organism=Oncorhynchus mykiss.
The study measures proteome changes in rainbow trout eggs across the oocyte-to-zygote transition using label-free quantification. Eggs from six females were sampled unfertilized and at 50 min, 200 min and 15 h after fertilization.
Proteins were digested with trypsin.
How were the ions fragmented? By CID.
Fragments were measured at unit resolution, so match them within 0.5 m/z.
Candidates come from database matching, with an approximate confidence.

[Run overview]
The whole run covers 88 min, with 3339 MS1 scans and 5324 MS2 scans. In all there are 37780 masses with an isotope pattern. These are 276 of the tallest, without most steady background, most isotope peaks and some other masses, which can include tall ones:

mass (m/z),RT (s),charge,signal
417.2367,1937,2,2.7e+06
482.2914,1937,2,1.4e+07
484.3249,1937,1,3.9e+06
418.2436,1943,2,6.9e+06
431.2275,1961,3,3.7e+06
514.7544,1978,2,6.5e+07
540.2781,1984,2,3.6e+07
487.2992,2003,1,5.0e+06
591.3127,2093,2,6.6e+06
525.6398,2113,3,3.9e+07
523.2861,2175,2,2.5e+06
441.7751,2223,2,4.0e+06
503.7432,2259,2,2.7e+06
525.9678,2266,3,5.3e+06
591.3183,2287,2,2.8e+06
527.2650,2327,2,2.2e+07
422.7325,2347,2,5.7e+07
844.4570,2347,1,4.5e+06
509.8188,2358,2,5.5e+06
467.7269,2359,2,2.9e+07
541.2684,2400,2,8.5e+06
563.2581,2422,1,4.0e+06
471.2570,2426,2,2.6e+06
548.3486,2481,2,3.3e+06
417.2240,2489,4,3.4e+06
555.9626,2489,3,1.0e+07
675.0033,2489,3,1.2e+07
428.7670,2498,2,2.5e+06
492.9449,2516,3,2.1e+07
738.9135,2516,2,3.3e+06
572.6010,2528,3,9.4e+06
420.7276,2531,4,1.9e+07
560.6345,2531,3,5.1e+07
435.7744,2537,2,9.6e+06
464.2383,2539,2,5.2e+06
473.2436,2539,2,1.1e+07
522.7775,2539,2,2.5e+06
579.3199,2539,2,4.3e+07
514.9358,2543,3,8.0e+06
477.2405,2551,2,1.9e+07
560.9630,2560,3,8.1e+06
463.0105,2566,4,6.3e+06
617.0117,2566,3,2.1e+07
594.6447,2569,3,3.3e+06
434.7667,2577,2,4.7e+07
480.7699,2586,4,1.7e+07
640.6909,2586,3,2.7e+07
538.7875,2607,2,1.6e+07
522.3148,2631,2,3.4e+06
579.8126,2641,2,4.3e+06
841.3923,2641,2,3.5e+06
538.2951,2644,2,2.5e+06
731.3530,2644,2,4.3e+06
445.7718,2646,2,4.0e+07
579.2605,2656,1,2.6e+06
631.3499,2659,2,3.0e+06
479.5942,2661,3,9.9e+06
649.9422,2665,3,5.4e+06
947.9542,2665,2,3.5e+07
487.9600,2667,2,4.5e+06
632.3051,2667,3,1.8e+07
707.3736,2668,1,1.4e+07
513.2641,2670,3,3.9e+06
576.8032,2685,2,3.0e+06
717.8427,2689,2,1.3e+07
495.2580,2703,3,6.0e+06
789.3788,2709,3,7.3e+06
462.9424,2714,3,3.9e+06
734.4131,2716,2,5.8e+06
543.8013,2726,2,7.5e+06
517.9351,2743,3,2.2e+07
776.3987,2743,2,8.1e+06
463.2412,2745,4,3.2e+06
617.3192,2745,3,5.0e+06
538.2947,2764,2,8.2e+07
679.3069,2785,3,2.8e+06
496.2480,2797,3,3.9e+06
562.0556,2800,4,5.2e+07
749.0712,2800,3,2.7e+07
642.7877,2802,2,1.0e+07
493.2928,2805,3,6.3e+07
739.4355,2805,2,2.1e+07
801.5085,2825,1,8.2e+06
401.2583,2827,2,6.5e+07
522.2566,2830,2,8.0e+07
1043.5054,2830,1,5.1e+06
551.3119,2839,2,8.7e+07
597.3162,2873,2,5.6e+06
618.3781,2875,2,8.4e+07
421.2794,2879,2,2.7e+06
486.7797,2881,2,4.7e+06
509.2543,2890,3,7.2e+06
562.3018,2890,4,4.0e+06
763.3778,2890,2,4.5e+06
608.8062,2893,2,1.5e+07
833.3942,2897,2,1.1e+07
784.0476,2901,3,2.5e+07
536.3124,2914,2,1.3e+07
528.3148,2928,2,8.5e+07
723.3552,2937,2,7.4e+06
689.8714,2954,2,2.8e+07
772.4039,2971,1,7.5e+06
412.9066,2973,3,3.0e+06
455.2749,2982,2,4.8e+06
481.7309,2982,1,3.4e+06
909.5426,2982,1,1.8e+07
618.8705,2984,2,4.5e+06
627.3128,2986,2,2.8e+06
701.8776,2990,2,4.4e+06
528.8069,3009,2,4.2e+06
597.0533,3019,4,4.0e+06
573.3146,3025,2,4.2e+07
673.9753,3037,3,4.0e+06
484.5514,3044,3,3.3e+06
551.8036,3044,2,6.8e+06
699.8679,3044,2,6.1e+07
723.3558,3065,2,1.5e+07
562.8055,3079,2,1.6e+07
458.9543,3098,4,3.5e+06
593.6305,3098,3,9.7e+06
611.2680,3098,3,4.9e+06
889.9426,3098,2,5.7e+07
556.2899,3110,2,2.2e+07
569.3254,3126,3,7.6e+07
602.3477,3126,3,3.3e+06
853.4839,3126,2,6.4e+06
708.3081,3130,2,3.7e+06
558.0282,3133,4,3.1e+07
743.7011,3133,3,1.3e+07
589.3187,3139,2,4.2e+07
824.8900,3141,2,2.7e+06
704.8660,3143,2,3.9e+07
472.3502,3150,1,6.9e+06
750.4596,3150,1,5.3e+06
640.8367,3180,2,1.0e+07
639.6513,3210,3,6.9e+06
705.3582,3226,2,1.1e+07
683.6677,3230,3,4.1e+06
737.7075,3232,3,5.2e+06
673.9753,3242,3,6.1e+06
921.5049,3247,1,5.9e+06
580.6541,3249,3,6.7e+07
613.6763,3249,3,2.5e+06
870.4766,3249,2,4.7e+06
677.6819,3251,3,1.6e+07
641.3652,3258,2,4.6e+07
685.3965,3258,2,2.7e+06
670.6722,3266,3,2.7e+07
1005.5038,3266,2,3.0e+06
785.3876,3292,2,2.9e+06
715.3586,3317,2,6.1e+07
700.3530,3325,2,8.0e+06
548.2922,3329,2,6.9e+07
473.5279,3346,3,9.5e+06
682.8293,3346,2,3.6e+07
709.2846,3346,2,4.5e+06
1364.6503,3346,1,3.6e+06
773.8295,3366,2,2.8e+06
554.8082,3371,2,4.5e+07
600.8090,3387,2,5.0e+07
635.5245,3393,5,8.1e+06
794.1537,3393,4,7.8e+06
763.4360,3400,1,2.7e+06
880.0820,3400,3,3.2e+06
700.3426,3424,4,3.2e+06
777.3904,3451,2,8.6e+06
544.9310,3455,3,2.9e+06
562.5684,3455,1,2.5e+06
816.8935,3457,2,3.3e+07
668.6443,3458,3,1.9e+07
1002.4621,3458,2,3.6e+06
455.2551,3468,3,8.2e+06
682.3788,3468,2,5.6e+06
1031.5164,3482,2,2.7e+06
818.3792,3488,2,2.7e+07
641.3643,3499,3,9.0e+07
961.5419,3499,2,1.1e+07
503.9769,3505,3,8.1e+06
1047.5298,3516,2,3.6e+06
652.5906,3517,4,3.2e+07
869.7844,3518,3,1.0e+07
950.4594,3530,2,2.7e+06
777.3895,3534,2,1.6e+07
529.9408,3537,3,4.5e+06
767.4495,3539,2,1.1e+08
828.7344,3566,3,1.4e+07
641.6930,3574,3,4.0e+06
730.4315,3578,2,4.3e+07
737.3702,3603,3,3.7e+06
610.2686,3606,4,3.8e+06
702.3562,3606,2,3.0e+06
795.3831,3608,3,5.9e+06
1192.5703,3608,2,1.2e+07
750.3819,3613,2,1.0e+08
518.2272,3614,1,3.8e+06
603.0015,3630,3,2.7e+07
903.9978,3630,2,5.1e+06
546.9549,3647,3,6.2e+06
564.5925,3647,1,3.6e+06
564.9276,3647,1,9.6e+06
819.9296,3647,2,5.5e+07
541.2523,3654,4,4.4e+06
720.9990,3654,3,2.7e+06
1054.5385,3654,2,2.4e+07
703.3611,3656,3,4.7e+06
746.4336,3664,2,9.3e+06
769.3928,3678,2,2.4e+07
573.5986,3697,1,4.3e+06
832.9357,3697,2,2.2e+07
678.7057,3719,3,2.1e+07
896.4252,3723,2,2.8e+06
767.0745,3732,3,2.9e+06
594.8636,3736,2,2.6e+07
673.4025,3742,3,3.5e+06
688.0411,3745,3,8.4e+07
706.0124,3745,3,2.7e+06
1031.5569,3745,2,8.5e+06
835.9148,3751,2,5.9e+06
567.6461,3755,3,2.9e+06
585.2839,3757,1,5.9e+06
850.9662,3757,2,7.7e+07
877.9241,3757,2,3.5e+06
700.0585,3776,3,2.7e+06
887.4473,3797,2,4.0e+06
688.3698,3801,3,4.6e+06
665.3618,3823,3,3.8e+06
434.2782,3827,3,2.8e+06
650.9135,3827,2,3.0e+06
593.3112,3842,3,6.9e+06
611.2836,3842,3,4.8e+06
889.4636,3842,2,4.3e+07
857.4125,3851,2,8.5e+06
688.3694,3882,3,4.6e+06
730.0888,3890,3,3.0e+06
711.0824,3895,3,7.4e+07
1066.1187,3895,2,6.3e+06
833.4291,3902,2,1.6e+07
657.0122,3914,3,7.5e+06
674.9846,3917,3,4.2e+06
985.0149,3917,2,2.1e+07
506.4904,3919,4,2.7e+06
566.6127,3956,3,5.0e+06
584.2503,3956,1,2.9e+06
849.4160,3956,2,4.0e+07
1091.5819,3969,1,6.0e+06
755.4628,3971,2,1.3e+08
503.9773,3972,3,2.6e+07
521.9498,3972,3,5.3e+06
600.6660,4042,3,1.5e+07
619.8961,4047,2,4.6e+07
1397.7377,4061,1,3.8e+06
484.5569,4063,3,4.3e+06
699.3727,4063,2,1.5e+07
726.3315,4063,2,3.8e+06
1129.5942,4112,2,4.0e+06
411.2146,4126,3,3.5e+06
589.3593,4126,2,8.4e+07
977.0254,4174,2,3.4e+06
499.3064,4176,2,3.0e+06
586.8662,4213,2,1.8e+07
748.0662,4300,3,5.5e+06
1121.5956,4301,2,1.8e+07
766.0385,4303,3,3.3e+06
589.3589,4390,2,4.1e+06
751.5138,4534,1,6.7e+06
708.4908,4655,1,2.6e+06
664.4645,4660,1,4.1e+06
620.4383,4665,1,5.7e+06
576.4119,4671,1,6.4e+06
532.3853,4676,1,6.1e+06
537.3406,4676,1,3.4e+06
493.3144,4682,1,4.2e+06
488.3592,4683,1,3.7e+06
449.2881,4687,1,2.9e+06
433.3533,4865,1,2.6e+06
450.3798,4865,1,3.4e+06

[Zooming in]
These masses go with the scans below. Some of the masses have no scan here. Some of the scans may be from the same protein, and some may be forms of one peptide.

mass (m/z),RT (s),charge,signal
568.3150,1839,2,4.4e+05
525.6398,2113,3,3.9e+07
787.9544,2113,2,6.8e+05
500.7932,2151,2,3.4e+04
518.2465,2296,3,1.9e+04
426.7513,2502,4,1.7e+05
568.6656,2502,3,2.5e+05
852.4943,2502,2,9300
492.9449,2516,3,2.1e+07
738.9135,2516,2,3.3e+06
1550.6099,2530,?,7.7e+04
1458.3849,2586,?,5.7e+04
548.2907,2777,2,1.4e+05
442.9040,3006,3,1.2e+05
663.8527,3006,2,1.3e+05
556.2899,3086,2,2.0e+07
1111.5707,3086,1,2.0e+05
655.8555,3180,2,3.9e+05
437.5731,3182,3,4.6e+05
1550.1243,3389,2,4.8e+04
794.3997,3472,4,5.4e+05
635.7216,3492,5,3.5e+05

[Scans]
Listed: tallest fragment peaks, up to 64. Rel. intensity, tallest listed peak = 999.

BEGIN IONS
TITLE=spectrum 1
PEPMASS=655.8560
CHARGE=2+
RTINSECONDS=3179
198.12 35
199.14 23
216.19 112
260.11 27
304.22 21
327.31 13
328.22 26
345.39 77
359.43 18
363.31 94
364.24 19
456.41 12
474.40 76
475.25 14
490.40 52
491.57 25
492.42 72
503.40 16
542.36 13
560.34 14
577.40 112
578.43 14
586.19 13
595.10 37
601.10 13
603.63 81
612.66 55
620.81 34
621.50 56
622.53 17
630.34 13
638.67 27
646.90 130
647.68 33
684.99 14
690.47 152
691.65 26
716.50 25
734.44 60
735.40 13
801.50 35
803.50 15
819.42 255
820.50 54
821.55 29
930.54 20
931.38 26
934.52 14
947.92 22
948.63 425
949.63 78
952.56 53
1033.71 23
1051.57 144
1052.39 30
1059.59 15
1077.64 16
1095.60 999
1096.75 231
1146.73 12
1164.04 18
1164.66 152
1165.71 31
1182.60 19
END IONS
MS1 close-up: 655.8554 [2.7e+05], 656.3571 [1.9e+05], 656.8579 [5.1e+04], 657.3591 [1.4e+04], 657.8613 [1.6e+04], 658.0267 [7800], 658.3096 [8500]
Peak identities:
198.12,b2-H2O
216.19,b2
260.11,y2
345.39,b3-H2O
363.31,b3
364.24,b3 iso1
474.40,b4-H2O
490.40,y4
492.42,b4
577.40,y5
578.43,y5 iso1
603.63,y10-H2O(2+)
646.90,precursor-H2O(2+)
690.47,y6
691.65,y6 iso1
716.50,b6-H2O
734.44,b6
735.40,b6 iso1
801.50,y7-H2O
819.42,y7
820.50,y7 iso1
930.54,y8-H2O
934.52,b8-H2O
948.63,y8
949.63,y8 iso1
952.56,b8
1033.71,b9-H2O
1051.57,b9
1052.39,b9 iso1
1095.60,y9
1096.75,y9 iso1
1164.66,b10
1165.71,b10 iso1
Best candidate: SKFEELSMVLK
Estimated probability: 0.99
From: Vitellogenin (vtg1, Q92093)

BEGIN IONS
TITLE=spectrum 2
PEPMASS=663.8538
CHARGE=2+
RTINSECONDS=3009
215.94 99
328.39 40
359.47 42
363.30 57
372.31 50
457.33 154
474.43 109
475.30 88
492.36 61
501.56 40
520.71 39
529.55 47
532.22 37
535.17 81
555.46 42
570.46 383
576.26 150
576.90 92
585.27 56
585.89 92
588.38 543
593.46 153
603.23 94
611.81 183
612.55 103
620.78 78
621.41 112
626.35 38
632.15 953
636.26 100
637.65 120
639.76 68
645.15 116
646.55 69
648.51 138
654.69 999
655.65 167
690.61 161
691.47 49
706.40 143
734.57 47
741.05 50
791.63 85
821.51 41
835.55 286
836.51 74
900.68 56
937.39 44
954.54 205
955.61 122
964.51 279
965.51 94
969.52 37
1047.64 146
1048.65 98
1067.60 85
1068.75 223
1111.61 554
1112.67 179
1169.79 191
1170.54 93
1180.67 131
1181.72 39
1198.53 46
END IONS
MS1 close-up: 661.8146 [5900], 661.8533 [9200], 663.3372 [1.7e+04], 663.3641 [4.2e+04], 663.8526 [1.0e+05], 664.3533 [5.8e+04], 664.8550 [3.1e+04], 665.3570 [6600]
Relative to scan 1, this peptide measures about 16.00 Da heavier. Recurring here: that scan's b3, b4 and b6. Shifted by that mass: scan 1's b9 to 1067.60, b10 to 1180.67, y5 to 593.46, y6 to 706.40, y7 to 835.55.
Peak identities:
359.47,y3
363.30,b3
474.43,b4-H2O
492.36,b4
593.46,y5
603.23,b5-H2O
621.41,b5
654.69,precursor-H2O(2+)
706.40,y6
734.57,b6
821.51,b7
835.55,y7
836.51,y7 iso1
964.51,y8
965.51,y8 iso1
1067.60,b9
1111.61,y9
1112.67,y9 iso1
1180.67,b10
1181.72,b10 iso1
Best candidate: SKFEELSM[+15.9949]VLK
Estimated probability: 0.99
From: Vitellogenin (vtg1, Q92093)

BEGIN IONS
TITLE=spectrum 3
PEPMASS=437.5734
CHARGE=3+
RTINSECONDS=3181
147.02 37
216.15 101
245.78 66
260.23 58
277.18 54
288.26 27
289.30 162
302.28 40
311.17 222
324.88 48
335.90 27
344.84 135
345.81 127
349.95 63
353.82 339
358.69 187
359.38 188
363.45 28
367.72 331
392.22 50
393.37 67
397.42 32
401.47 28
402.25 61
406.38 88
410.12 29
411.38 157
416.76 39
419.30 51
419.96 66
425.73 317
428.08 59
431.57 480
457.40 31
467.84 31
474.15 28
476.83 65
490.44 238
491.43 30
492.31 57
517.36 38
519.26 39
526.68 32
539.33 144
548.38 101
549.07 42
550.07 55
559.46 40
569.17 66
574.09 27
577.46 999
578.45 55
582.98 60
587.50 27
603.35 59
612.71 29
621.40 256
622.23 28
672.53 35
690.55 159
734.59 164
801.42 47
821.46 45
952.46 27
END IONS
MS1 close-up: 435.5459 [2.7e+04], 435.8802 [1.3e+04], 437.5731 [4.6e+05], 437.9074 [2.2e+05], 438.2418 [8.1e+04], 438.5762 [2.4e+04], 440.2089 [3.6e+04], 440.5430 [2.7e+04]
Same neutral mass as scan 1, at another charge and at about the same time. Shared peaks include scan 1's b3, b4, b6, b8, y2, y4, y5 and y6.
Peak identities:
216.15,b2
245.78,y4(2+)
260.23,y2
289.30,y5(2+)
311.17,b5(2+)
358.69,b6-H2O(2+)
359.38,y3
363.45,b3
367.72,b6(2+)
411.38,b7(2+)
431.57,precursor-H2O(3+)
476.83,b8(2+)
490.44,y4
491.43,y4 iso1
492.31,b4
539.33,y9-H2O(2+)
548.38,y9(2+)
559.46,y5-H2O
577.46,y5
578.45,y5 iso1
582.98,b10(2+)
621.40,b5
622.23,b5 iso1
672.53,y6-H2O
690.55,y6
734.59,b6
821.46,b7
952.46,b8
Best candidate: SKFEELSMVLK
Estimated probability: 0.99
From: Vitellogenin (vtg1, Q92093)

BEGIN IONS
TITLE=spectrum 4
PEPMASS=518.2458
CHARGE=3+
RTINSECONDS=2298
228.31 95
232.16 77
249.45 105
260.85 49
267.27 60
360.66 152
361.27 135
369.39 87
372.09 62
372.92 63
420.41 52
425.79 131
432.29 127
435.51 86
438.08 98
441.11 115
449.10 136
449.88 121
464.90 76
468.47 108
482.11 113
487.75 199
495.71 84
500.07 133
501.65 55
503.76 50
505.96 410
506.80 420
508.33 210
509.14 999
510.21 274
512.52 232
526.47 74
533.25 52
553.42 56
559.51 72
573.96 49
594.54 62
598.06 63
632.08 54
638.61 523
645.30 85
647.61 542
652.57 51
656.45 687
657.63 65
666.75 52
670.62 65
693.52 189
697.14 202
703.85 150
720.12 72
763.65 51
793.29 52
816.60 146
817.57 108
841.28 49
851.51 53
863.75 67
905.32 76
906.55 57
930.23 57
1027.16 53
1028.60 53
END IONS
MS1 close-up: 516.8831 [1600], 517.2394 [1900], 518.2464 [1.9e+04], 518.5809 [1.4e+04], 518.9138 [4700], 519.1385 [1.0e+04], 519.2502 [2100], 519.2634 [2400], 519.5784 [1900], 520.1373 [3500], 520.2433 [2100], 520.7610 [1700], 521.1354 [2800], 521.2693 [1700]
Peak identities:
228.31,y2-H2O
232.16,a2
369.39,b6(2+)
449.10,b7(2+)
508.33,b4-H2O
512.52,precursor-H2O(3+)
533.25,b9(2+)
559.51,y5
645.30,b11-H2O(2+)
647.61,y11(2+)
656.45,y6
657.63,y6 iso1
697.14,y12(2+)
703.85,b12(2+)
816.60,y7
Best candidate: C[+57.0215]VEHPNC[+57.0215]PAELVK
Estimated probability: 0.99
From: Vitellogenin (vtg1, Q92093)

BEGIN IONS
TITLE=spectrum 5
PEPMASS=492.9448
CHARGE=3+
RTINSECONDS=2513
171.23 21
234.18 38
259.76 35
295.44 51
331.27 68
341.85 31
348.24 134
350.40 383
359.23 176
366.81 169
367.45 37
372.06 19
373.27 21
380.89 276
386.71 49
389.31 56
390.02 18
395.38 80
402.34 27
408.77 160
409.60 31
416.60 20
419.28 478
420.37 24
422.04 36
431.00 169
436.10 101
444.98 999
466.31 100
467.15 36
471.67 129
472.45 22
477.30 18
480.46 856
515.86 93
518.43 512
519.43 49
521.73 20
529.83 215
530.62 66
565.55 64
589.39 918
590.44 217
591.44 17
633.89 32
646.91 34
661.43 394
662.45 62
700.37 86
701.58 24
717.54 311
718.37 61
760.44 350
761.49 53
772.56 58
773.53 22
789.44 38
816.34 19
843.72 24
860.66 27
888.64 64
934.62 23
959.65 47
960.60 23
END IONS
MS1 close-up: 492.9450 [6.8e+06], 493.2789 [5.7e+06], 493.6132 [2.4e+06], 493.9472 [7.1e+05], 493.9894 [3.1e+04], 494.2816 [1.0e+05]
Peak identities:
234.18,y2
259.76,y5(2+)
348.24,y3 or b3
350.40,y7-H2O(2+)
359.23,y7(2+)
380.89,b7(2+)
408.77,y8(2+)
419.28,y4
420.37,y4 iso1
444.98,b8(2+)
471.67,b9-H2O(2+) or b9-NH3(2+)
477.30,b4
480.46,b9(2+)
518.43,y5
519.43,y5 iso1
529.83,b10(2+)
589.39,y6
633.89,y12(2+)
661.43,b6
662.45,b6 iso1
700.37,y7-NH3
717.54,y7
718.37,y7 iso1
760.44,b7
761.49,b7 iso1
888.64,b8
959.65,b9
960.60,b9 iso1
Best candidate: PIHELAVQAVANSK
Estimated probability: 0.99
From: Vitellogenin (vtg1, Q92093)

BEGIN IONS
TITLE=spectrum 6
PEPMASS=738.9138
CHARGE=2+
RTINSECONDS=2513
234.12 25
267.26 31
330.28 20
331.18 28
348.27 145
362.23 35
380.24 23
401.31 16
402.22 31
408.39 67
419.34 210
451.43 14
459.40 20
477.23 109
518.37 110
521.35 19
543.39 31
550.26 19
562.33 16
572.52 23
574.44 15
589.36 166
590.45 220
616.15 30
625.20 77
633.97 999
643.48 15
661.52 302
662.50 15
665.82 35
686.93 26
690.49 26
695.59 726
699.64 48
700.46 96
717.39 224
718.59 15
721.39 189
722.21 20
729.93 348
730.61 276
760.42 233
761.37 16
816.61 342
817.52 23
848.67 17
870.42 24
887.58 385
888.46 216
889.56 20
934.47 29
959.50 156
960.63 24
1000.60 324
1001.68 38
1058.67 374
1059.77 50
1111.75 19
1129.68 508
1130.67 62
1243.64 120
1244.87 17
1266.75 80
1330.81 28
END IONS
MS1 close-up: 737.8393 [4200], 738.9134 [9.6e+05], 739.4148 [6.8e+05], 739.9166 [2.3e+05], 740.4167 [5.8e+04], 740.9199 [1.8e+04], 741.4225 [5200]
The same neutral mass as scan 5, at another charge and at about the same time. Recurring here: that scan's b7, b9, y2, y4, y5, y6, y7 and y12(2+).
Peak identities:
234.12,y2
331.18,y3-NH3
348.27,y3 or b3
401.31,y4-H2O
402.22,y4-NH3
419.34,y4
459.40,b4-H2O
477.23,b4
518.37,y5
589.36,y6
590.45,b5
633.97,y12(2+)
661.52,b6
662.50,b6 iso1
690.49,y13(2+)
700.46,y7-NH3
717.39,y7
718.59,y7 iso1
729.93,precursor-H2O(2+)
760.42,b7
761.37,b7 iso1
816.61,y8
817.52,y8 iso1
887.58,y9
959.50,b9
960.63,b9 iso1
1000.60,y10
1001.68,y10 iso1
1058.67,b10
1059.77,b10 iso1
1129.68,y11
1130.67,y11 iso1
1243.64,b12
1266.75,y12
1330.81,b13
Best candidate: PIHELAVQAVANSK
Estimated probability: 0.99
From: Vitellogenin (vtg1, Q92093)

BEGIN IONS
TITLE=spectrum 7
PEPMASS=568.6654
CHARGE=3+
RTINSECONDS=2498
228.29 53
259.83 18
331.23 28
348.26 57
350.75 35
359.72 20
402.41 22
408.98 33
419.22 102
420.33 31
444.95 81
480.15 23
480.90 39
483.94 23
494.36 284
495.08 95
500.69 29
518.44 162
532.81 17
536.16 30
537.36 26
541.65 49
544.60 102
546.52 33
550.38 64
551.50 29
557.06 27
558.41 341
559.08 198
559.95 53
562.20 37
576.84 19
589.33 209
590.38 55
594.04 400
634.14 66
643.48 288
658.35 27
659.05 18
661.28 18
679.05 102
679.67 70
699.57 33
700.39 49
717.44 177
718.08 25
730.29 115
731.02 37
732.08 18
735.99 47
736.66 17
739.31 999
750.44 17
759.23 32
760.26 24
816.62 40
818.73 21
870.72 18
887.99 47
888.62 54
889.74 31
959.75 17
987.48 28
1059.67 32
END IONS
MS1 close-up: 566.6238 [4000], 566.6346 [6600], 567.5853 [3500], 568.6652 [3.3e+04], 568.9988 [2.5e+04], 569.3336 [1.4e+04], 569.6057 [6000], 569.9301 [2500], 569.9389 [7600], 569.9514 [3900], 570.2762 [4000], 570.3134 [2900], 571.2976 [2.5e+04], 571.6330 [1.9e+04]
Compared with scan 6, this peptide measures about 227.16 Da heavier. Recurring here: scan 6's y4, y5, y6, y7, y8 and y12(2+). Moved by the same mass: scan 6's b6 to 888.62 (b8 here).
Peak identities:
228.29,b2
331.23,y3-NH3
348.26,y3
408.98,y8(2+)
419.22,y4
494.36,b9(2+)
518.44,y5
558.41,b10(2+)
589.33,y6
590.38,y6 iso1
594.04,b11(2+)
634.14,y12(2+)
643.48,b12(2+)
679.05,b13(2+)
700.39,y7-NH3
717.44,y7
730.29,y14-H2O(2+) or y14-NH3(2+)
735.99,b14(2+)
739.31,y14(2+)
816.62,y8
888.62,b8
889.74,b8 iso1
Best candidate: VKPIHELAVQAVANSK
Estimated probability: 0.99
From: Vitellogenin (vtg1, Q92093)

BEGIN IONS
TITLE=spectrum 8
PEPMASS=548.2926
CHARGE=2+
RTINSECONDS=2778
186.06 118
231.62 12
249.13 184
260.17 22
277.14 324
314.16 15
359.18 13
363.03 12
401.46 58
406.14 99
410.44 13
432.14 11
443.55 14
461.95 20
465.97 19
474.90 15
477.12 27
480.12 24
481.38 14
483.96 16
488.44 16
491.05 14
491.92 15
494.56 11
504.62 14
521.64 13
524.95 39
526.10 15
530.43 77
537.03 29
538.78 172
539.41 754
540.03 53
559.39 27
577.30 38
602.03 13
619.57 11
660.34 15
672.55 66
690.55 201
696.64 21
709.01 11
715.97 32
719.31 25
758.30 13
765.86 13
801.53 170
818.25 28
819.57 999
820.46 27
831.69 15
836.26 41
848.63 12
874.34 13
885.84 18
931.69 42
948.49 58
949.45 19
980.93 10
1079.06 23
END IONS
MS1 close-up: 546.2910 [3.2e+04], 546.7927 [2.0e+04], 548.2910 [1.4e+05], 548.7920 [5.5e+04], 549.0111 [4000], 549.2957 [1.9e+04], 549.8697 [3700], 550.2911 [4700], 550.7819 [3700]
Compared with scan 1, the neutral mass is about 215.13 Da lighter. The peaks in common include scan 1's y2, y5, y6, y7 and y8. Moved by the same mass: scan 1's b4 to 277.14 (b2 here), b9 to 836.26 (b7 here).
Peak identities:
249.13,a2
260.17,y2
277.14,b2
406.14,b3
539.41,precursor-H2O(2+)
559.39,y5-H2O
577.30,y5
690.55,y6
719.31,b6-H2O
801.53,y7-H2O
818.25,b7-H2O
819.57,y7
820.46,y7 iso1
836.26,b7
948.49,y8
Best candidate: FEELSMVLK
Estimated probability: 0.99
From: Vitellogenin (vtg1, Q92093)

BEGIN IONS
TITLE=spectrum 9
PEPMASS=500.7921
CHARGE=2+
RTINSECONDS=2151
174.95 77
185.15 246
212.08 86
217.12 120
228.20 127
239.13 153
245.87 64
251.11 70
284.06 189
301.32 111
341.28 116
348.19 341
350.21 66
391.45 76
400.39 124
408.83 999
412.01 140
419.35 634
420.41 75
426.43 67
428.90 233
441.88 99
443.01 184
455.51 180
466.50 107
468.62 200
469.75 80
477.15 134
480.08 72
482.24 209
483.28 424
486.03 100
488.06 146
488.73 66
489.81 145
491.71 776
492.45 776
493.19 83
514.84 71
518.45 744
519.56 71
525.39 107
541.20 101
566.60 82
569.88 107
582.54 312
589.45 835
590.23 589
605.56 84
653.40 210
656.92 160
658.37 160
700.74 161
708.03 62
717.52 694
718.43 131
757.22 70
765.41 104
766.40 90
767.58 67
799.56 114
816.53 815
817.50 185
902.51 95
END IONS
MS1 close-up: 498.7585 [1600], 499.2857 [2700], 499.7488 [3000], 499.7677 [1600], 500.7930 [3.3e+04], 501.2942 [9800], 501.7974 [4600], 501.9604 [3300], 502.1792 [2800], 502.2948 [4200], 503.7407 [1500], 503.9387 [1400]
Compared with scan 5, the neutral mass is about 476.24 Da lighter. Shared peaks include scan 5's y4, y5, y6, y7 and y8(2+). Shifted by that mass: that scan's b6 to 185.15 (b2 here), b9 to 483.28 (b5 here).
Peak identities:
185.15,b2
217.12,y2-NH3
348.19,y3
408.83,y8(2+)
419.35,y4
420.41,y4 iso1
483.28,b5
491.71,precursor-H2O(2+)
518.45,y5
519.56,y5 iso1
582.54,b6
589.45,y6
653.40,b7
717.52,y7
718.43,y7 iso1
816.53,y8
817.50,y8 iso1
Best candidate: LAVQAVANSK
Estimated probability: 0.99
From: Vitellogenin (vtg1, Q92093)

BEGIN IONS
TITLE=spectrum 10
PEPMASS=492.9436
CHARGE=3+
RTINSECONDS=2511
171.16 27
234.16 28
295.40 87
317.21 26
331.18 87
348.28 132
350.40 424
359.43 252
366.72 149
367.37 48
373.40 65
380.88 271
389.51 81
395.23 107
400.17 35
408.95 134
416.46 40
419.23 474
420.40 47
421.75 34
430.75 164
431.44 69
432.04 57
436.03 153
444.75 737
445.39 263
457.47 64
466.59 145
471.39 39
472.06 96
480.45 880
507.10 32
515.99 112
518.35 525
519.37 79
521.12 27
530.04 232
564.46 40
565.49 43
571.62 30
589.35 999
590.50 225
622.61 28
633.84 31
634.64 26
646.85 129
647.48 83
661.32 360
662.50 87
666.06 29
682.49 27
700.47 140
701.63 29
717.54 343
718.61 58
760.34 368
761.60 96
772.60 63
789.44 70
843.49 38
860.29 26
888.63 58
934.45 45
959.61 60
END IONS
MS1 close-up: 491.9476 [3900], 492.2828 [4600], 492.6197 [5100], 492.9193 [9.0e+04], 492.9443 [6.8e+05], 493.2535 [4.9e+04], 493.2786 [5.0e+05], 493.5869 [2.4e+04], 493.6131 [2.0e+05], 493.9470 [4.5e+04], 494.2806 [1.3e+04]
The same precursor as scan 5 and at about the same time. The peaks in common include that scan's y2, y4, y5, y6, y7, y7(2+), y8(2+) and y12(2+).
Peak identities:
234.16,y2
295.40,y6(2+)
331.18,y3-NH3 or b6(2+)
348.28,y3 or b3
350.40,y7-H2O(2+)
359.43,y7(2+)
380.88,b7(2+)
408.95,y8(2+)
419.23,y4
420.40,y4 iso1
436.03,b8-H2O(2+) or y9-NH3(2+)
444.75,b8(2+) or y9(2+)
480.45,b9(2+)
518.35,y5
519.37,y5 iso1
530.04,b10(2+)
589.35,y6
622.61,b12(2+)
633.84,y12(2+)
661.32,b6
662.50,b6 iso1
666.06,b13(2+)
700.47,y7-NH3
701.63,y7-NH3 iso1
717.54,y7
718.61,y7 iso1
760.34,b7
888.63,b8
959.61,b9
Best candidate: PIHELAVQAVANSK
Estimated probability: 0.99
From: Vitellogenin (vtg1, Q92093)

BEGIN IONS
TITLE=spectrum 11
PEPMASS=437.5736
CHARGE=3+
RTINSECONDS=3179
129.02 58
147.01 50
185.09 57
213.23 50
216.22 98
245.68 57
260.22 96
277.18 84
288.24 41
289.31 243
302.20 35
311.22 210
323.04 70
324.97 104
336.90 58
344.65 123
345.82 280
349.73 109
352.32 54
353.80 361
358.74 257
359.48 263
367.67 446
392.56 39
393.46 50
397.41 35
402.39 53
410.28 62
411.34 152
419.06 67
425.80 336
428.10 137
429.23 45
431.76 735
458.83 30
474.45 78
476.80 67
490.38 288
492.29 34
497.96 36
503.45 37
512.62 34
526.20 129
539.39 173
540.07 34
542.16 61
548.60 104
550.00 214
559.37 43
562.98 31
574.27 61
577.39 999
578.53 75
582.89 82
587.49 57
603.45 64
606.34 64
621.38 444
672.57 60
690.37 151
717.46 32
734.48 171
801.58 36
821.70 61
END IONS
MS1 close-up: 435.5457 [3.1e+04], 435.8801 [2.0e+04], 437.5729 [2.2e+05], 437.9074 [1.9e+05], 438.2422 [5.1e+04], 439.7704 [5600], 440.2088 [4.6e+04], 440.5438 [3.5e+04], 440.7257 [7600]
Same precursor as scan 3 and at about the same time. Recurring here: that scan's b8(2+), b10(2+), y2, y4, y5, y5(2+), y6 and y9(2+).
Peak identities:
216.22,b2
260.22,y2
289.31,y5(2+)
311.22,b5(2+)
345.82,y6(2+)
358.74,b6-H2O(2+)
359.48,y3 or b6-NH3(2+)
367.67,b6(2+)
410.28,y7(2+)
411.34,b7(2+)
431.76,precursor-H2O(3+)
476.80,b8(2+)
490.38,y4
492.29,b4
526.20,b9(2+)
539.39,y9-H2O(2+)
548.60,y9(2+)
559.37,y5-H2O
577.39,y5
578.53,y5 iso1
582.89,b10(2+)
621.38,b5
690.37,y6
717.46,b6-NH3
734.48,b6
Best candidate: SKFEELSMVLK
Estimated probability: 0.99
From: Vitellogenin (vtg1, Q92093)

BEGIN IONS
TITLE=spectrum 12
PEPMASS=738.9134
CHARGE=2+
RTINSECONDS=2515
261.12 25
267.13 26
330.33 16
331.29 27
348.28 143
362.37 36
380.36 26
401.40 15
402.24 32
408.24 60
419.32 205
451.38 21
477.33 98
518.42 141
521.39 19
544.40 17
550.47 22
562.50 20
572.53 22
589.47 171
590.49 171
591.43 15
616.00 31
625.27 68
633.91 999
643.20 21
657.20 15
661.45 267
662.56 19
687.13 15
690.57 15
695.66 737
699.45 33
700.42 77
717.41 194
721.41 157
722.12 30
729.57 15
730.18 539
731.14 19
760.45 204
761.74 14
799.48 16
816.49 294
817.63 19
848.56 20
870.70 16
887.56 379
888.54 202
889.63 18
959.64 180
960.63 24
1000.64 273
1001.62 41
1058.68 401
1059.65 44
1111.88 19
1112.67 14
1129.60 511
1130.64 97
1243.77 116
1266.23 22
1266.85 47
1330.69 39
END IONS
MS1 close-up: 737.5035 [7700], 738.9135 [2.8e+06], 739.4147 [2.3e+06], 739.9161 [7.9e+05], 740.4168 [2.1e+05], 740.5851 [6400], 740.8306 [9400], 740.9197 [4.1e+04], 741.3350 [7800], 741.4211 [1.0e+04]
The same neutral mass as scan 5, in a different charge state and at about the same time. The peaks in common include that scan's b6, b7, b9, y4, y5, y6, y7 and y12(2+).
Peak identities:
348.28,y3 or b3
402.24,y4-NH3
419.32,y4
477.33,b4
518.42,y5
562.50,a5
589.47,y6
633.91,y12(2+)
661.45,b6
662.56,b6 iso1
699.45,y7-H2O
700.42,y7-NH3
717.41,y7
730.18,precursor-H2O(2+)
760.45,b7
816.49,y8
817.63,y8 iso1
887.56,y9
959.64,b9
960.63,b9 iso1
1000.64,y10
1001.62,y10 iso1
1058.68,b10
1059.65,b10 iso1
1129.60,y11
1130.64,y11 iso1
1243.77,b12
1266.85,y12
1330.69,b13
Best candidate: PIHELAVQAVANSK
Estimated probability: 0.99
From: Vitellogenin (vtg1, Q92093)

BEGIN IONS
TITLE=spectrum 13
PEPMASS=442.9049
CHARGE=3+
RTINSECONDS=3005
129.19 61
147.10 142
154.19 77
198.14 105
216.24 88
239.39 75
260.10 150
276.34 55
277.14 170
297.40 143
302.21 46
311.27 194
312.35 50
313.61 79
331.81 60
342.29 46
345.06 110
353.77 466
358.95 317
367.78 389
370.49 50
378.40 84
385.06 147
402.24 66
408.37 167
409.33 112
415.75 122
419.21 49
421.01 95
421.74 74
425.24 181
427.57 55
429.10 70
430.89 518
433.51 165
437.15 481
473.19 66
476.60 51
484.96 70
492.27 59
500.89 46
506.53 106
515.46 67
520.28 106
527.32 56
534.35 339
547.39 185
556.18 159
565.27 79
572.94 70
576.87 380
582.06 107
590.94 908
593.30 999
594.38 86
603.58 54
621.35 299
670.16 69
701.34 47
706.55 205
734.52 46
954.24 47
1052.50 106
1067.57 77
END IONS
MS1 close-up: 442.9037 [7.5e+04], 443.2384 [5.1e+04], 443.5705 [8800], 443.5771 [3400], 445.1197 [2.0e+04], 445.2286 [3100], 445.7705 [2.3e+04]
Same neutral mass as scan 2, at another charge and at about the same time. Recurring here: that scan's b4, b5, b6, b9, y5 and y6.
Peak identities:
147.10,y1
198.14,b2-H2O
216.24,b2
260.10,y2
297.40,y5(2+)
302.21,b5-H2O(2+)
311.27,b5(2+)
342.29,y3-NH3
353.77,y6(2+)
358.95,y3 or b6-H2O(2+)
367.78,b6(2+)
402.24,b7-H2O(2+)
437.15,precursor-H2O(3+)
484.96,b8(2+)
492.27,b4
534.35,b9(2+)
547.39,y9-H2O(2+)
556.18,y9(2+)
582.06,b10-H2O(2+)
590.94,b10(2+)
593.30,y5
594.38,y5 iso1
621.35,b5
706.55,y6
734.52,b6
1067.57,b9
Best candidate: SKFEELSM[+15.9949]VLK
Estimated probability: 0.99
From: Vitellogenin (vtg1, Q92093)

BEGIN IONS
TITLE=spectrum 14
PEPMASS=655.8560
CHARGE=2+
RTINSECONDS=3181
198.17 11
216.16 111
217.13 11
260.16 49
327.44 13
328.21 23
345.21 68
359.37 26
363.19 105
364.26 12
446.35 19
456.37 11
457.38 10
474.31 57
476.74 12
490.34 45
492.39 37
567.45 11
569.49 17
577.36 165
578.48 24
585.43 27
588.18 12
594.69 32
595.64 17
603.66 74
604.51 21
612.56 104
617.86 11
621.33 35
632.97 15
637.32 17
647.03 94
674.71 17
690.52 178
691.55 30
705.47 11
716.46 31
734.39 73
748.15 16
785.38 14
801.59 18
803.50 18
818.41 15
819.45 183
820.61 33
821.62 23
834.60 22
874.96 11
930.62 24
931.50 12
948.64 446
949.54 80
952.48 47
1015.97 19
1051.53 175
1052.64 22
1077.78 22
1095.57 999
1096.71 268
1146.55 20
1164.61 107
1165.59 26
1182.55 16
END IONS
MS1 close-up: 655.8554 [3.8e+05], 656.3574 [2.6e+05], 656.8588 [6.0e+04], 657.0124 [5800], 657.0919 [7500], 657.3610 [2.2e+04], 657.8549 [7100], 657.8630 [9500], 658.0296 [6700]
Same precursor as scan 1 and at about the same time. Shared peaks include scan 1's b10, y2, y4, y5, y6, y7, y8 and y9.
Peak identities:
216.16,b2
260.16,y2
345.21,b3-H2O
359.37,y3
363.19,b3
364.26,b3 iso1
474.31,b4-H2O
490.34,y4
492.39,b4
577.36,y5
578.48,y5 iso1
612.56,y10(2+)
621.33,b5
647.03,precursor-H2O(2+)
690.52,y6
691.55,y6 iso1
716.46,b6-H2O
734.39,b6
819.45,y7
820.61,y7 iso1
930.62,y8-H2O
948.64,y8
949.54,y8 iso1
952.48,b8
1051.53,b9
1052.64,b9 iso1
1095.57,y9
1096.71,y9 iso1
1164.61,b10
1165.59,b10 iso1
Best candidate: SKFEELSMVLK
Estimated probability: 0.99
From: Vitellogenin (vtg1, Q92093)

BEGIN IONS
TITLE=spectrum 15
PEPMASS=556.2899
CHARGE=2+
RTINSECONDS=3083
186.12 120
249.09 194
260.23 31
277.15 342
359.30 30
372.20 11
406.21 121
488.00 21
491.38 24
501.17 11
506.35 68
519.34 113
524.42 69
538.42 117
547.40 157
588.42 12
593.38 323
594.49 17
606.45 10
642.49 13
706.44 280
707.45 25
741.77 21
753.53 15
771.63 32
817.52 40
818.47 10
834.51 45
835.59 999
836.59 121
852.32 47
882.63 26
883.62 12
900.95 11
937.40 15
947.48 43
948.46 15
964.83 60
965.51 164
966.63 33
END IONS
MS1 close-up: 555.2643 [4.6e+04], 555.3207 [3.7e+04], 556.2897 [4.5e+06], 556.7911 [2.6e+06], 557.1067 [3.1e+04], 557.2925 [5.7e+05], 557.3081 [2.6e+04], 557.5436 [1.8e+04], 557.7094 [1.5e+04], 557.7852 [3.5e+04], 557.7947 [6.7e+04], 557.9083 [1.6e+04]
Against scan 8, this peptide measures about 15.99 Da heavier. The peaks in common include that scan's b2, b3 and y2. Moved by the same mass: scan 8's b7 to 852.32, y5 to 593.38, y6 to 706.44, y7 to 835.59.
Peak identities:
249.09,a2
260.23,y2
277.15,b2
359.30,y3
406.21,b3
491.38,a4
506.35,y4
519.34,b4
547.40,precursor-H2O(2+)
593.38,y5
594.49,y5 iso1
706.44,y6
707.45,y6 iso1
817.52,y7-H2O
834.51,b7-H2O
835.59,y7
836.59,y7 iso1
852.32,b7
965.51,b8
966.63,b8 iso1
Best candidate: FEELSM[+15.9949]VLK
Estimated probability: 0.99
From: Vitellogenin (vtg1, Q92093)

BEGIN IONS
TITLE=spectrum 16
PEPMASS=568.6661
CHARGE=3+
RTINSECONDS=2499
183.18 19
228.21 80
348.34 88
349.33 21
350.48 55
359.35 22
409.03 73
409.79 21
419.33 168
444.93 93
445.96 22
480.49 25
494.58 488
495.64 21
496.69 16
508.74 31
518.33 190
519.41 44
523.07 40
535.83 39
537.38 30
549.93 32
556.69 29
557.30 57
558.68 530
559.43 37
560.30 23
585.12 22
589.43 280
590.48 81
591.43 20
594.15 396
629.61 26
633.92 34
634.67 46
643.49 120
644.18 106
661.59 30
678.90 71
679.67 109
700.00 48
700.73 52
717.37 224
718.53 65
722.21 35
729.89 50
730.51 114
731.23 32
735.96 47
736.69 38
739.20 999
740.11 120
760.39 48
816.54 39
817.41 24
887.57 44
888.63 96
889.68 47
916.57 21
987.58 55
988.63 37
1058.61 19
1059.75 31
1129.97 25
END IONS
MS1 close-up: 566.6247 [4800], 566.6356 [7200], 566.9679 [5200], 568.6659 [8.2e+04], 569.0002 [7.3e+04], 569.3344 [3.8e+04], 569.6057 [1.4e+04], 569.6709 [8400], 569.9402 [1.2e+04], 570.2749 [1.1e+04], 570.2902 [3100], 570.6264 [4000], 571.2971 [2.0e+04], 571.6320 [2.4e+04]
Same precursor as scan 7 and at about the same time. Recurring here: scan 7's y3, y4, y5, y6, y7, y8, y12(2+) and y14(2+).
Peak identities:
228.21,b2
348.34,y3
359.35,y7(2+)
419.33,y4
444.93,b8(2+)
494.58,b9(2+)
518.33,y5
519.41,y5 iso1
558.68,b10(2+)
589.43,y6
590.48,y6 iso1
594.15,b11(2+)
633.92,y12(2+)
643.49,b12(2+)
678.90,b13(2+)
717.37,y7
718.53,y7 iso1
735.96,b14(2+)
739.20,y14(2+)
816.54,y8
887.57,y9
888.63,b8
889.68,b8 iso1
987.58,b9
988.63,b9 iso1
Best candidate: VKPIHELAVQAVANSK
Estimated probability: 0.99
From: Vitellogenin (vtg1, Q92093)

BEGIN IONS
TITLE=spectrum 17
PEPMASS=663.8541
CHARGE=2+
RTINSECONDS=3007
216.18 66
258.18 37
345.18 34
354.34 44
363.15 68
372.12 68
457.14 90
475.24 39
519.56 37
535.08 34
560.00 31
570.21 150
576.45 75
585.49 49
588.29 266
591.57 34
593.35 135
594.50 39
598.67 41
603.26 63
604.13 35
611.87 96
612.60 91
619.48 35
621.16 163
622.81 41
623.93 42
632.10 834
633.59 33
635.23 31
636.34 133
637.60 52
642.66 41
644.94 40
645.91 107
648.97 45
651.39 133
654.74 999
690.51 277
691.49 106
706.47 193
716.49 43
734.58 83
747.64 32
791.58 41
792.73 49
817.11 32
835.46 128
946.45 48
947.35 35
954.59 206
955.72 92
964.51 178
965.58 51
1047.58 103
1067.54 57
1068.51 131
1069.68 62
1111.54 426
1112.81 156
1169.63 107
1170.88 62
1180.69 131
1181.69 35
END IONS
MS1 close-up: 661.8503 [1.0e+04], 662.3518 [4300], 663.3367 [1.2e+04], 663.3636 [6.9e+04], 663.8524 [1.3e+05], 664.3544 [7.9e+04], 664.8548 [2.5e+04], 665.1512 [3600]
The same precursor as scan 2 and at about the same time. The peaks in common include that scan's b5, b9, b10, y5, y6, y7, y8 and y9.
Peak identities:
216.18,b2
345.18,b3-H2O
363.15,b3
475.24,b4-NH3
593.35,y5
594.50,y5 iso1
603.26,b5-H2O
621.16,b5
654.74,precursor-H2O(2+)
706.47,y6
716.49,b6-H2O
835.46,y7
946.45,y8-H2O
947.35,y8-H2O iso1
964.51,y8
965.58,y8 iso1
1067.54,b9
1111.54,y9
1180.69,b10
1181.69,b10 iso1
Best candidate: SKFEELSM[+15.9949]VLK
Estimated probability: 0.99
From: Vitellogenin (vtg1, Q92093)

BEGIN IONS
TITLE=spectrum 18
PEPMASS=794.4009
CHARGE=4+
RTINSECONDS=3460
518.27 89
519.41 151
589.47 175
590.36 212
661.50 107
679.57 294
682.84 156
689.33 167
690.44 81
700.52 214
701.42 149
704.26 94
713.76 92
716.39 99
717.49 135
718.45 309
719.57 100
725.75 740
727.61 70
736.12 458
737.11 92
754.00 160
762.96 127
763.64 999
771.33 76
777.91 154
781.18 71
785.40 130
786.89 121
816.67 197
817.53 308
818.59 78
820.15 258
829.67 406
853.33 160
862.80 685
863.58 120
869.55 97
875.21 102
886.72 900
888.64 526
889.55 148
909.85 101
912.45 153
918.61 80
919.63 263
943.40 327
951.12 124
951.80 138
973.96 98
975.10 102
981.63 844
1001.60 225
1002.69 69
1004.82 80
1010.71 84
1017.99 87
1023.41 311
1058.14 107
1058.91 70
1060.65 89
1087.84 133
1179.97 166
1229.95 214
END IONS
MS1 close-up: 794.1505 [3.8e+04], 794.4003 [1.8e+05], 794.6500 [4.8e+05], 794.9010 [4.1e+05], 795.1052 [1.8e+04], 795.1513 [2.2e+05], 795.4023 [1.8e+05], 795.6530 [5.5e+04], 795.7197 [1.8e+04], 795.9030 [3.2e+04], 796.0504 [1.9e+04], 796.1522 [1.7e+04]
Peak identities:
519.41,y5
590.36,y6
679.57,b11(2+)
689.33,b5
690.44,b5 iso1
718.45,y7
719.57,y7 iso1
725.75,b18(3+)
736.12,b12(2+)
785.40,b13(2+)
817.53,y8
818.59,y8 iso1
829.67,y23(3+)
853.33,y16(2+)
862.80,b22(3+)
888.64,y9
889.55,y9 iso1
909.85,y17(2+)
1001.60,y10
1002.69,y10 iso1
1023.41,b17(2+)
1058.14,y20(2+)
1087.84,b18(2+)
1179.97,b20(2+)
Best candidate: YC[+57.0215]VEHPNC[+57.0215]PAELVKPIHELAVQAVAN[+0.9840]SK
Estimated probability: 0.55
Other possibilities: YC[+57.0215]VEHPNC[+57.0215]PAELVKPIHELAVQ[+0.9840]AVANSK, probability 0.35
Positional isomers that this scan does not fully resolve.
From: Vitellogenin (vtg1, Q92093)

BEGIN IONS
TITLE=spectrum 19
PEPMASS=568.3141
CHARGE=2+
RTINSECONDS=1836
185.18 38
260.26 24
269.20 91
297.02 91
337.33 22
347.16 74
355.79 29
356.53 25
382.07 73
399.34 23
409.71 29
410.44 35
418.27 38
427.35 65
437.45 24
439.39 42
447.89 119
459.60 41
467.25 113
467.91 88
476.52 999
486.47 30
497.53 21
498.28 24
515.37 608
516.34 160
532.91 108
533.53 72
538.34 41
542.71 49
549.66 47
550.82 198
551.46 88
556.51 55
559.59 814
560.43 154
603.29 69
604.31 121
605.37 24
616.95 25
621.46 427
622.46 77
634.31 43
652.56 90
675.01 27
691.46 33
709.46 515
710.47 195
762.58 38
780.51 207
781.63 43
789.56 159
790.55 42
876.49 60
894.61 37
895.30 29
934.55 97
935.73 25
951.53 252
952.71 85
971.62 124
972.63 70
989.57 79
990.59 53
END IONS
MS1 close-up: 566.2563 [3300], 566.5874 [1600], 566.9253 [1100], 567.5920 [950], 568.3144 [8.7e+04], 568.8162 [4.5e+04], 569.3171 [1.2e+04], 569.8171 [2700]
Peak identities:
185.18,b2
260.26,y2
399.34,a5
418.27,y4
427.35,b5
447.89,y9(2+)
467.25,b6-NH3
476.52,y10(2+)
498.28,y5-NH3
515.37,y5
516.34,y5 iso1
532.91,y11(2+)
559.59,precursor-H2O(2+)
603.29,b7-H2O
604.31,b7-NH3
605.37,b7-NH3 iso1
621.46,b7
622.46,b7 iso1
652.56,y6
691.46,y7-H2O
709.46,y7
710.47,y7 iso1
762.58,y8-H2O
780.51,y8
781.63,y8 iso1
789.56,b9
790.55,b9 iso1
894.61,y9
934.55,y10-NH3
935.73,y10-NH3 iso1
951.53,y10
952.71,y10 iso1
971.62,b11-H2O
989.57,b11
990.59,b11 iso1
Best candidate: ALGNAGHPASIK
Estimated probability: 0.99
From: Vitellogenin (vtg1, Q92093)

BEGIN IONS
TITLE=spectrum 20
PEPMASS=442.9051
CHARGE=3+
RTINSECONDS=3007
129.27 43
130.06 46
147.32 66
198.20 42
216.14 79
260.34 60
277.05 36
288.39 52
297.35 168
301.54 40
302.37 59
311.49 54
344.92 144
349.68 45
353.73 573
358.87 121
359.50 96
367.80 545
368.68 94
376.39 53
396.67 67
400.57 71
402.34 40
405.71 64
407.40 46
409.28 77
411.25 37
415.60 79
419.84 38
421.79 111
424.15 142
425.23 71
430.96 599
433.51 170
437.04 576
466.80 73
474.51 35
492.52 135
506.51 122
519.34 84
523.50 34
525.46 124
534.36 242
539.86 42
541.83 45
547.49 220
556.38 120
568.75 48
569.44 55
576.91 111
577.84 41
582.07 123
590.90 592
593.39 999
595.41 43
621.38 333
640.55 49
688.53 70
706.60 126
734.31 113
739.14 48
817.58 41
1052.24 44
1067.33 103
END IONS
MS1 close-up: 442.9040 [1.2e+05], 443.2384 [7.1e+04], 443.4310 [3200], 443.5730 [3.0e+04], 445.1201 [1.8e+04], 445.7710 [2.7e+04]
The same neutral mass as scan 17, at another charge and at about the same time. Shared peaks include that scan's b2, b5, y5 and y6.
Peak identities:
129.27,y1-H2O
147.32,y1
198.20,b2-H2O
216.14,b2
260.34,y2
297.35,y5(2+)
311.49,b5(2+)
344.92,y6-H2O(2+)
353.73,y6(2+)
358.87,b6-H2O(2+)
359.50,y3 or b6-NH3(2+)
367.80,b6(2+)
411.25,b7(2+)
437.04,precursor-H2O(3+)
492.52,b4
506.51,y4
525.46,b9-H2O(2+)
534.36,b9(2+)
547.49,y9-H2O(2+)
556.38,y9(2+)
582.07,b10-H2O(2+)
590.90,b10(2+)
593.39,y5
621.38,b5
688.53,y6-H2O
706.60,y6
734.31,b6
Best candidate: SKFEELSM[+15.9949]VLK
Estimated probability: 0.99
From: Vitellogenin (vtg1, Q92093)

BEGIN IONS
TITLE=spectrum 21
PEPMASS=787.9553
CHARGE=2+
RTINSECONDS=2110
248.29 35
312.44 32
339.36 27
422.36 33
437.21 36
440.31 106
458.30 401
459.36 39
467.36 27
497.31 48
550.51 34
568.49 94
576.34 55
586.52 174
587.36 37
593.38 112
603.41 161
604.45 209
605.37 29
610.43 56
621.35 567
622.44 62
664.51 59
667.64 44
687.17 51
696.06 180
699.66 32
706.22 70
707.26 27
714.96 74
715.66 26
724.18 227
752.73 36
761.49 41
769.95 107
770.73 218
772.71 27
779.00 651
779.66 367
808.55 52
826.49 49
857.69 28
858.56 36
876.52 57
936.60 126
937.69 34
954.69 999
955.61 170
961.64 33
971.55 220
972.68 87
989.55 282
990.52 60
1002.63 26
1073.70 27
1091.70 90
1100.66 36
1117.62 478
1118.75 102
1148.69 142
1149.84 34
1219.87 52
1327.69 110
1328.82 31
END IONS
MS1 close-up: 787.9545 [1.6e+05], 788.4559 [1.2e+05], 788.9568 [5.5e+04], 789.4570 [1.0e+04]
Relative to scan 19, this peptide measures about 439.28 Da heavier. Recurring here: scan 19's b7 and b11. Shifted by that mass: scan 19's y4 to 857.69 (y8 here), y5 to 954.69 (y9 here), y6 to 1091.70 (y10 here), y7 to 1148.69 (y11 here), y8 to 1219.87 (y12 here).
Peak identities:
248.29,y2
440.31,y4-H2O
458.30,y4
459.36,y4 iso1
467.36,b6-NH3
568.49,y5-H2O
586.52,y5
587.36,y5 iso1
593.38,a7
603.41,b7-H2O
604.45,b7-NH3
605.37,b7-NH3 iso1
610.43,y12(2+)
621.35,b7
622.44,b7 iso1
696.06,y14(2+)
761.49,a9
779.00,precursor-H2O(2+)
857.69,y8
858.56,b10-H2O
876.52,b10
936.60,y9-H2O
954.69,y9
955.61,y9 iso1
961.64,a11
971.55,b11-H2O
972.68,b11-H2O iso1
989.55,b11
990.52,b11 iso1
1073.70,y10-H2O
1091.70,y10
1100.66,b12-NH3
1117.62,b12
1118.75,b12 iso1
1148.69,y11
1149.84,y11 iso1
1219.87,y12
1327.69,b14
1328.82,b14 iso1
Best candidate: ALGNAGHPASIKPITK
Estimated probability: 0.99
From: Vitellogenin (vtg1, Q92093)

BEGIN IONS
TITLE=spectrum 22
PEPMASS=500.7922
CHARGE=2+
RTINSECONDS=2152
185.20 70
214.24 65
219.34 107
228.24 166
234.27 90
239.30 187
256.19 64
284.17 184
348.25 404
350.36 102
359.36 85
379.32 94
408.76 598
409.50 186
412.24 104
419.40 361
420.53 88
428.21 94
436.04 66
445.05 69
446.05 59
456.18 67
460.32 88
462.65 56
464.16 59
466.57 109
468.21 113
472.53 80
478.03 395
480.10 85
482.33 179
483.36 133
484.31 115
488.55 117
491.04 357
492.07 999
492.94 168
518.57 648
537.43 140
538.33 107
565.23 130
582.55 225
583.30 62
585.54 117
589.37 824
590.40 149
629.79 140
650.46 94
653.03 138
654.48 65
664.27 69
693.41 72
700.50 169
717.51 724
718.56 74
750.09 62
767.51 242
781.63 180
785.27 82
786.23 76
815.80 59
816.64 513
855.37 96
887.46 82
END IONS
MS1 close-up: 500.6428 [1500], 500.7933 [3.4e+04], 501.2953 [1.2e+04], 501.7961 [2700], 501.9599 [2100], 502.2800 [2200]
Same precursor as scan 9 and at about the same time. Recurring here: that scan's b6, y3, y4, y5, y6, y7, y8 and y8(2+).
Peak identities:
185.20,b2
234.27,y2
256.19,a3
284.17,b3
348.25,y3
359.36,y7(2+)
408.76,y8(2+)
412.24,b4
419.40,y4
420.53,y4 iso1
492.07,precursor-H2O(2+)
518.57,y5
582.55,b6
589.37,y6
590.40,y6 iso1
717.51,y7
718.56,y7 iso1
767.51,b8
816.64,y8
887.46,y9
Best candidate: LAVQAVANSK
Estimated probability: 0.99
From: Vitellogenin (vtg1, Q92093)

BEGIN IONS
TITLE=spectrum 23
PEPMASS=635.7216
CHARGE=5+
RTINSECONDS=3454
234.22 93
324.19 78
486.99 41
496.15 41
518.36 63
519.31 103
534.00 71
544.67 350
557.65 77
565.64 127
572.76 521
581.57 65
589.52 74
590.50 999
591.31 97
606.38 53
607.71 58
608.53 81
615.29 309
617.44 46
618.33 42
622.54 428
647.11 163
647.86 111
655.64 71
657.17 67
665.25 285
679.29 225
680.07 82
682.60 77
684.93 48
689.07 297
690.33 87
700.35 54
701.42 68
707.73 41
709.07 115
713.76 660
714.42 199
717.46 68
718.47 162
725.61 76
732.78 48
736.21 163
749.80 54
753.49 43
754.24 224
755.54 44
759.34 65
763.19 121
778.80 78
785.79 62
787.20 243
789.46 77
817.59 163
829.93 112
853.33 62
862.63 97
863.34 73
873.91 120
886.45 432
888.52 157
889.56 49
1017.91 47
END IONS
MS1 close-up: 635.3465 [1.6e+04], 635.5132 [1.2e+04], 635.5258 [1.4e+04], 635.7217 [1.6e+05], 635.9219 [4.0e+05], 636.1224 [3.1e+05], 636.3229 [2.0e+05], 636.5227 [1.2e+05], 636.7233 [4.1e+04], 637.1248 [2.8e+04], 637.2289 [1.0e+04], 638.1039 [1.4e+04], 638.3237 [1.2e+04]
Peak identities:
234.22,y2
324.19,b2
519.31,y5
590.50,y6
591.31,y6 iso1
679.29,b11(2+)
701.42,y7-NH3
718.47,y7
736.21,b12(2+)
763.19,b19(3+)
817.59,y8
853.33,y16(2+)
862.63,b22(3+)
886.45,b23(3+)
888.52,y9
889.56,y9 iso1
Best candidate: YC[+57.0215]VEHPNC[+57.0215]PAELVKPIHELAVQAVAN[+0.9840]SK
Estimated probability: 0.65
Other possibilities: YC[+57.0215]VEHPNC[+57.0215]PAELVKPIHELAVQ[+0.9840]AVANSK, probability 0.25
Positional isomers that this scan does not fully resolve.
From: Vitellogenin (vtg1, Q92093)

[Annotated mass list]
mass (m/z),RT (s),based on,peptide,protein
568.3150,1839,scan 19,ALGNAGHPASIK,vtg1
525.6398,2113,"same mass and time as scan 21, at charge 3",ALGNAGHPASIKPITK,vtg1
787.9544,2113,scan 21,ALGNAGHPASIKPITK,vtg1
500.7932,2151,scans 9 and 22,LAVQAVANSK,vtg1
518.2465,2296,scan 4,C[+57.0215]VEHPNC[+57.0215]PAELVK,vtg1
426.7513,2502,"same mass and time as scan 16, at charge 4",VKPIHELAVQAVANSK,vtg1
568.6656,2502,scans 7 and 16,VKPIHELAVQAVANSK,vtg1
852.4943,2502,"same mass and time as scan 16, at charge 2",VKPIHELAVQAVANSK,vtg1
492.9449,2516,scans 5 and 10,PIHELAVQAVANSK,vtg1
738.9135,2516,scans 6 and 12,PIHELAVQAVANSK,vtg1
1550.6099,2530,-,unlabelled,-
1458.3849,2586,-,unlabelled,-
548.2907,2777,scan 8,FEELSMVLK,vtg1
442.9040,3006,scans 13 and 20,SKFEELSM[+15.9949]VLK,vtg1
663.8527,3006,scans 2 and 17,SKFEELSM[+15.9949]VLK,vtg1
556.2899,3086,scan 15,FEELSM[+15.9949]VLK,vtg1
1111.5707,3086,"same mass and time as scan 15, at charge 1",FEELSM[+15.9949]VLK,vtg1
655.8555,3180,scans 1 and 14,SKFEELSMVLK,vtg1
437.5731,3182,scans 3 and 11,SKFEELSMVLK,vtg1
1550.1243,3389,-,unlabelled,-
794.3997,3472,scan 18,YC[+57.0215]VEHPNC[+57.0215]PAELVKPIHELAVQAVAN[+0.9840]SK (site uncertain),vtg1
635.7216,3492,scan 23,YC[+57.0215]VEHPNC[+57.0215]PAELVKPIHELAVQAVAN[+0.9840]SK (site uncertain),vtg1

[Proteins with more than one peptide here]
- Scans 1, 2, 3, 4, 5, 6, 7, 8, 9, 10, 11, 12, 13, 14, 15, 16, 17, 18, 19, 20, 21, 22 and 23: 9 peptides of Vitellogenin (vtg1, Q92093). These scans cover residues 446-498 of its 1659 residues.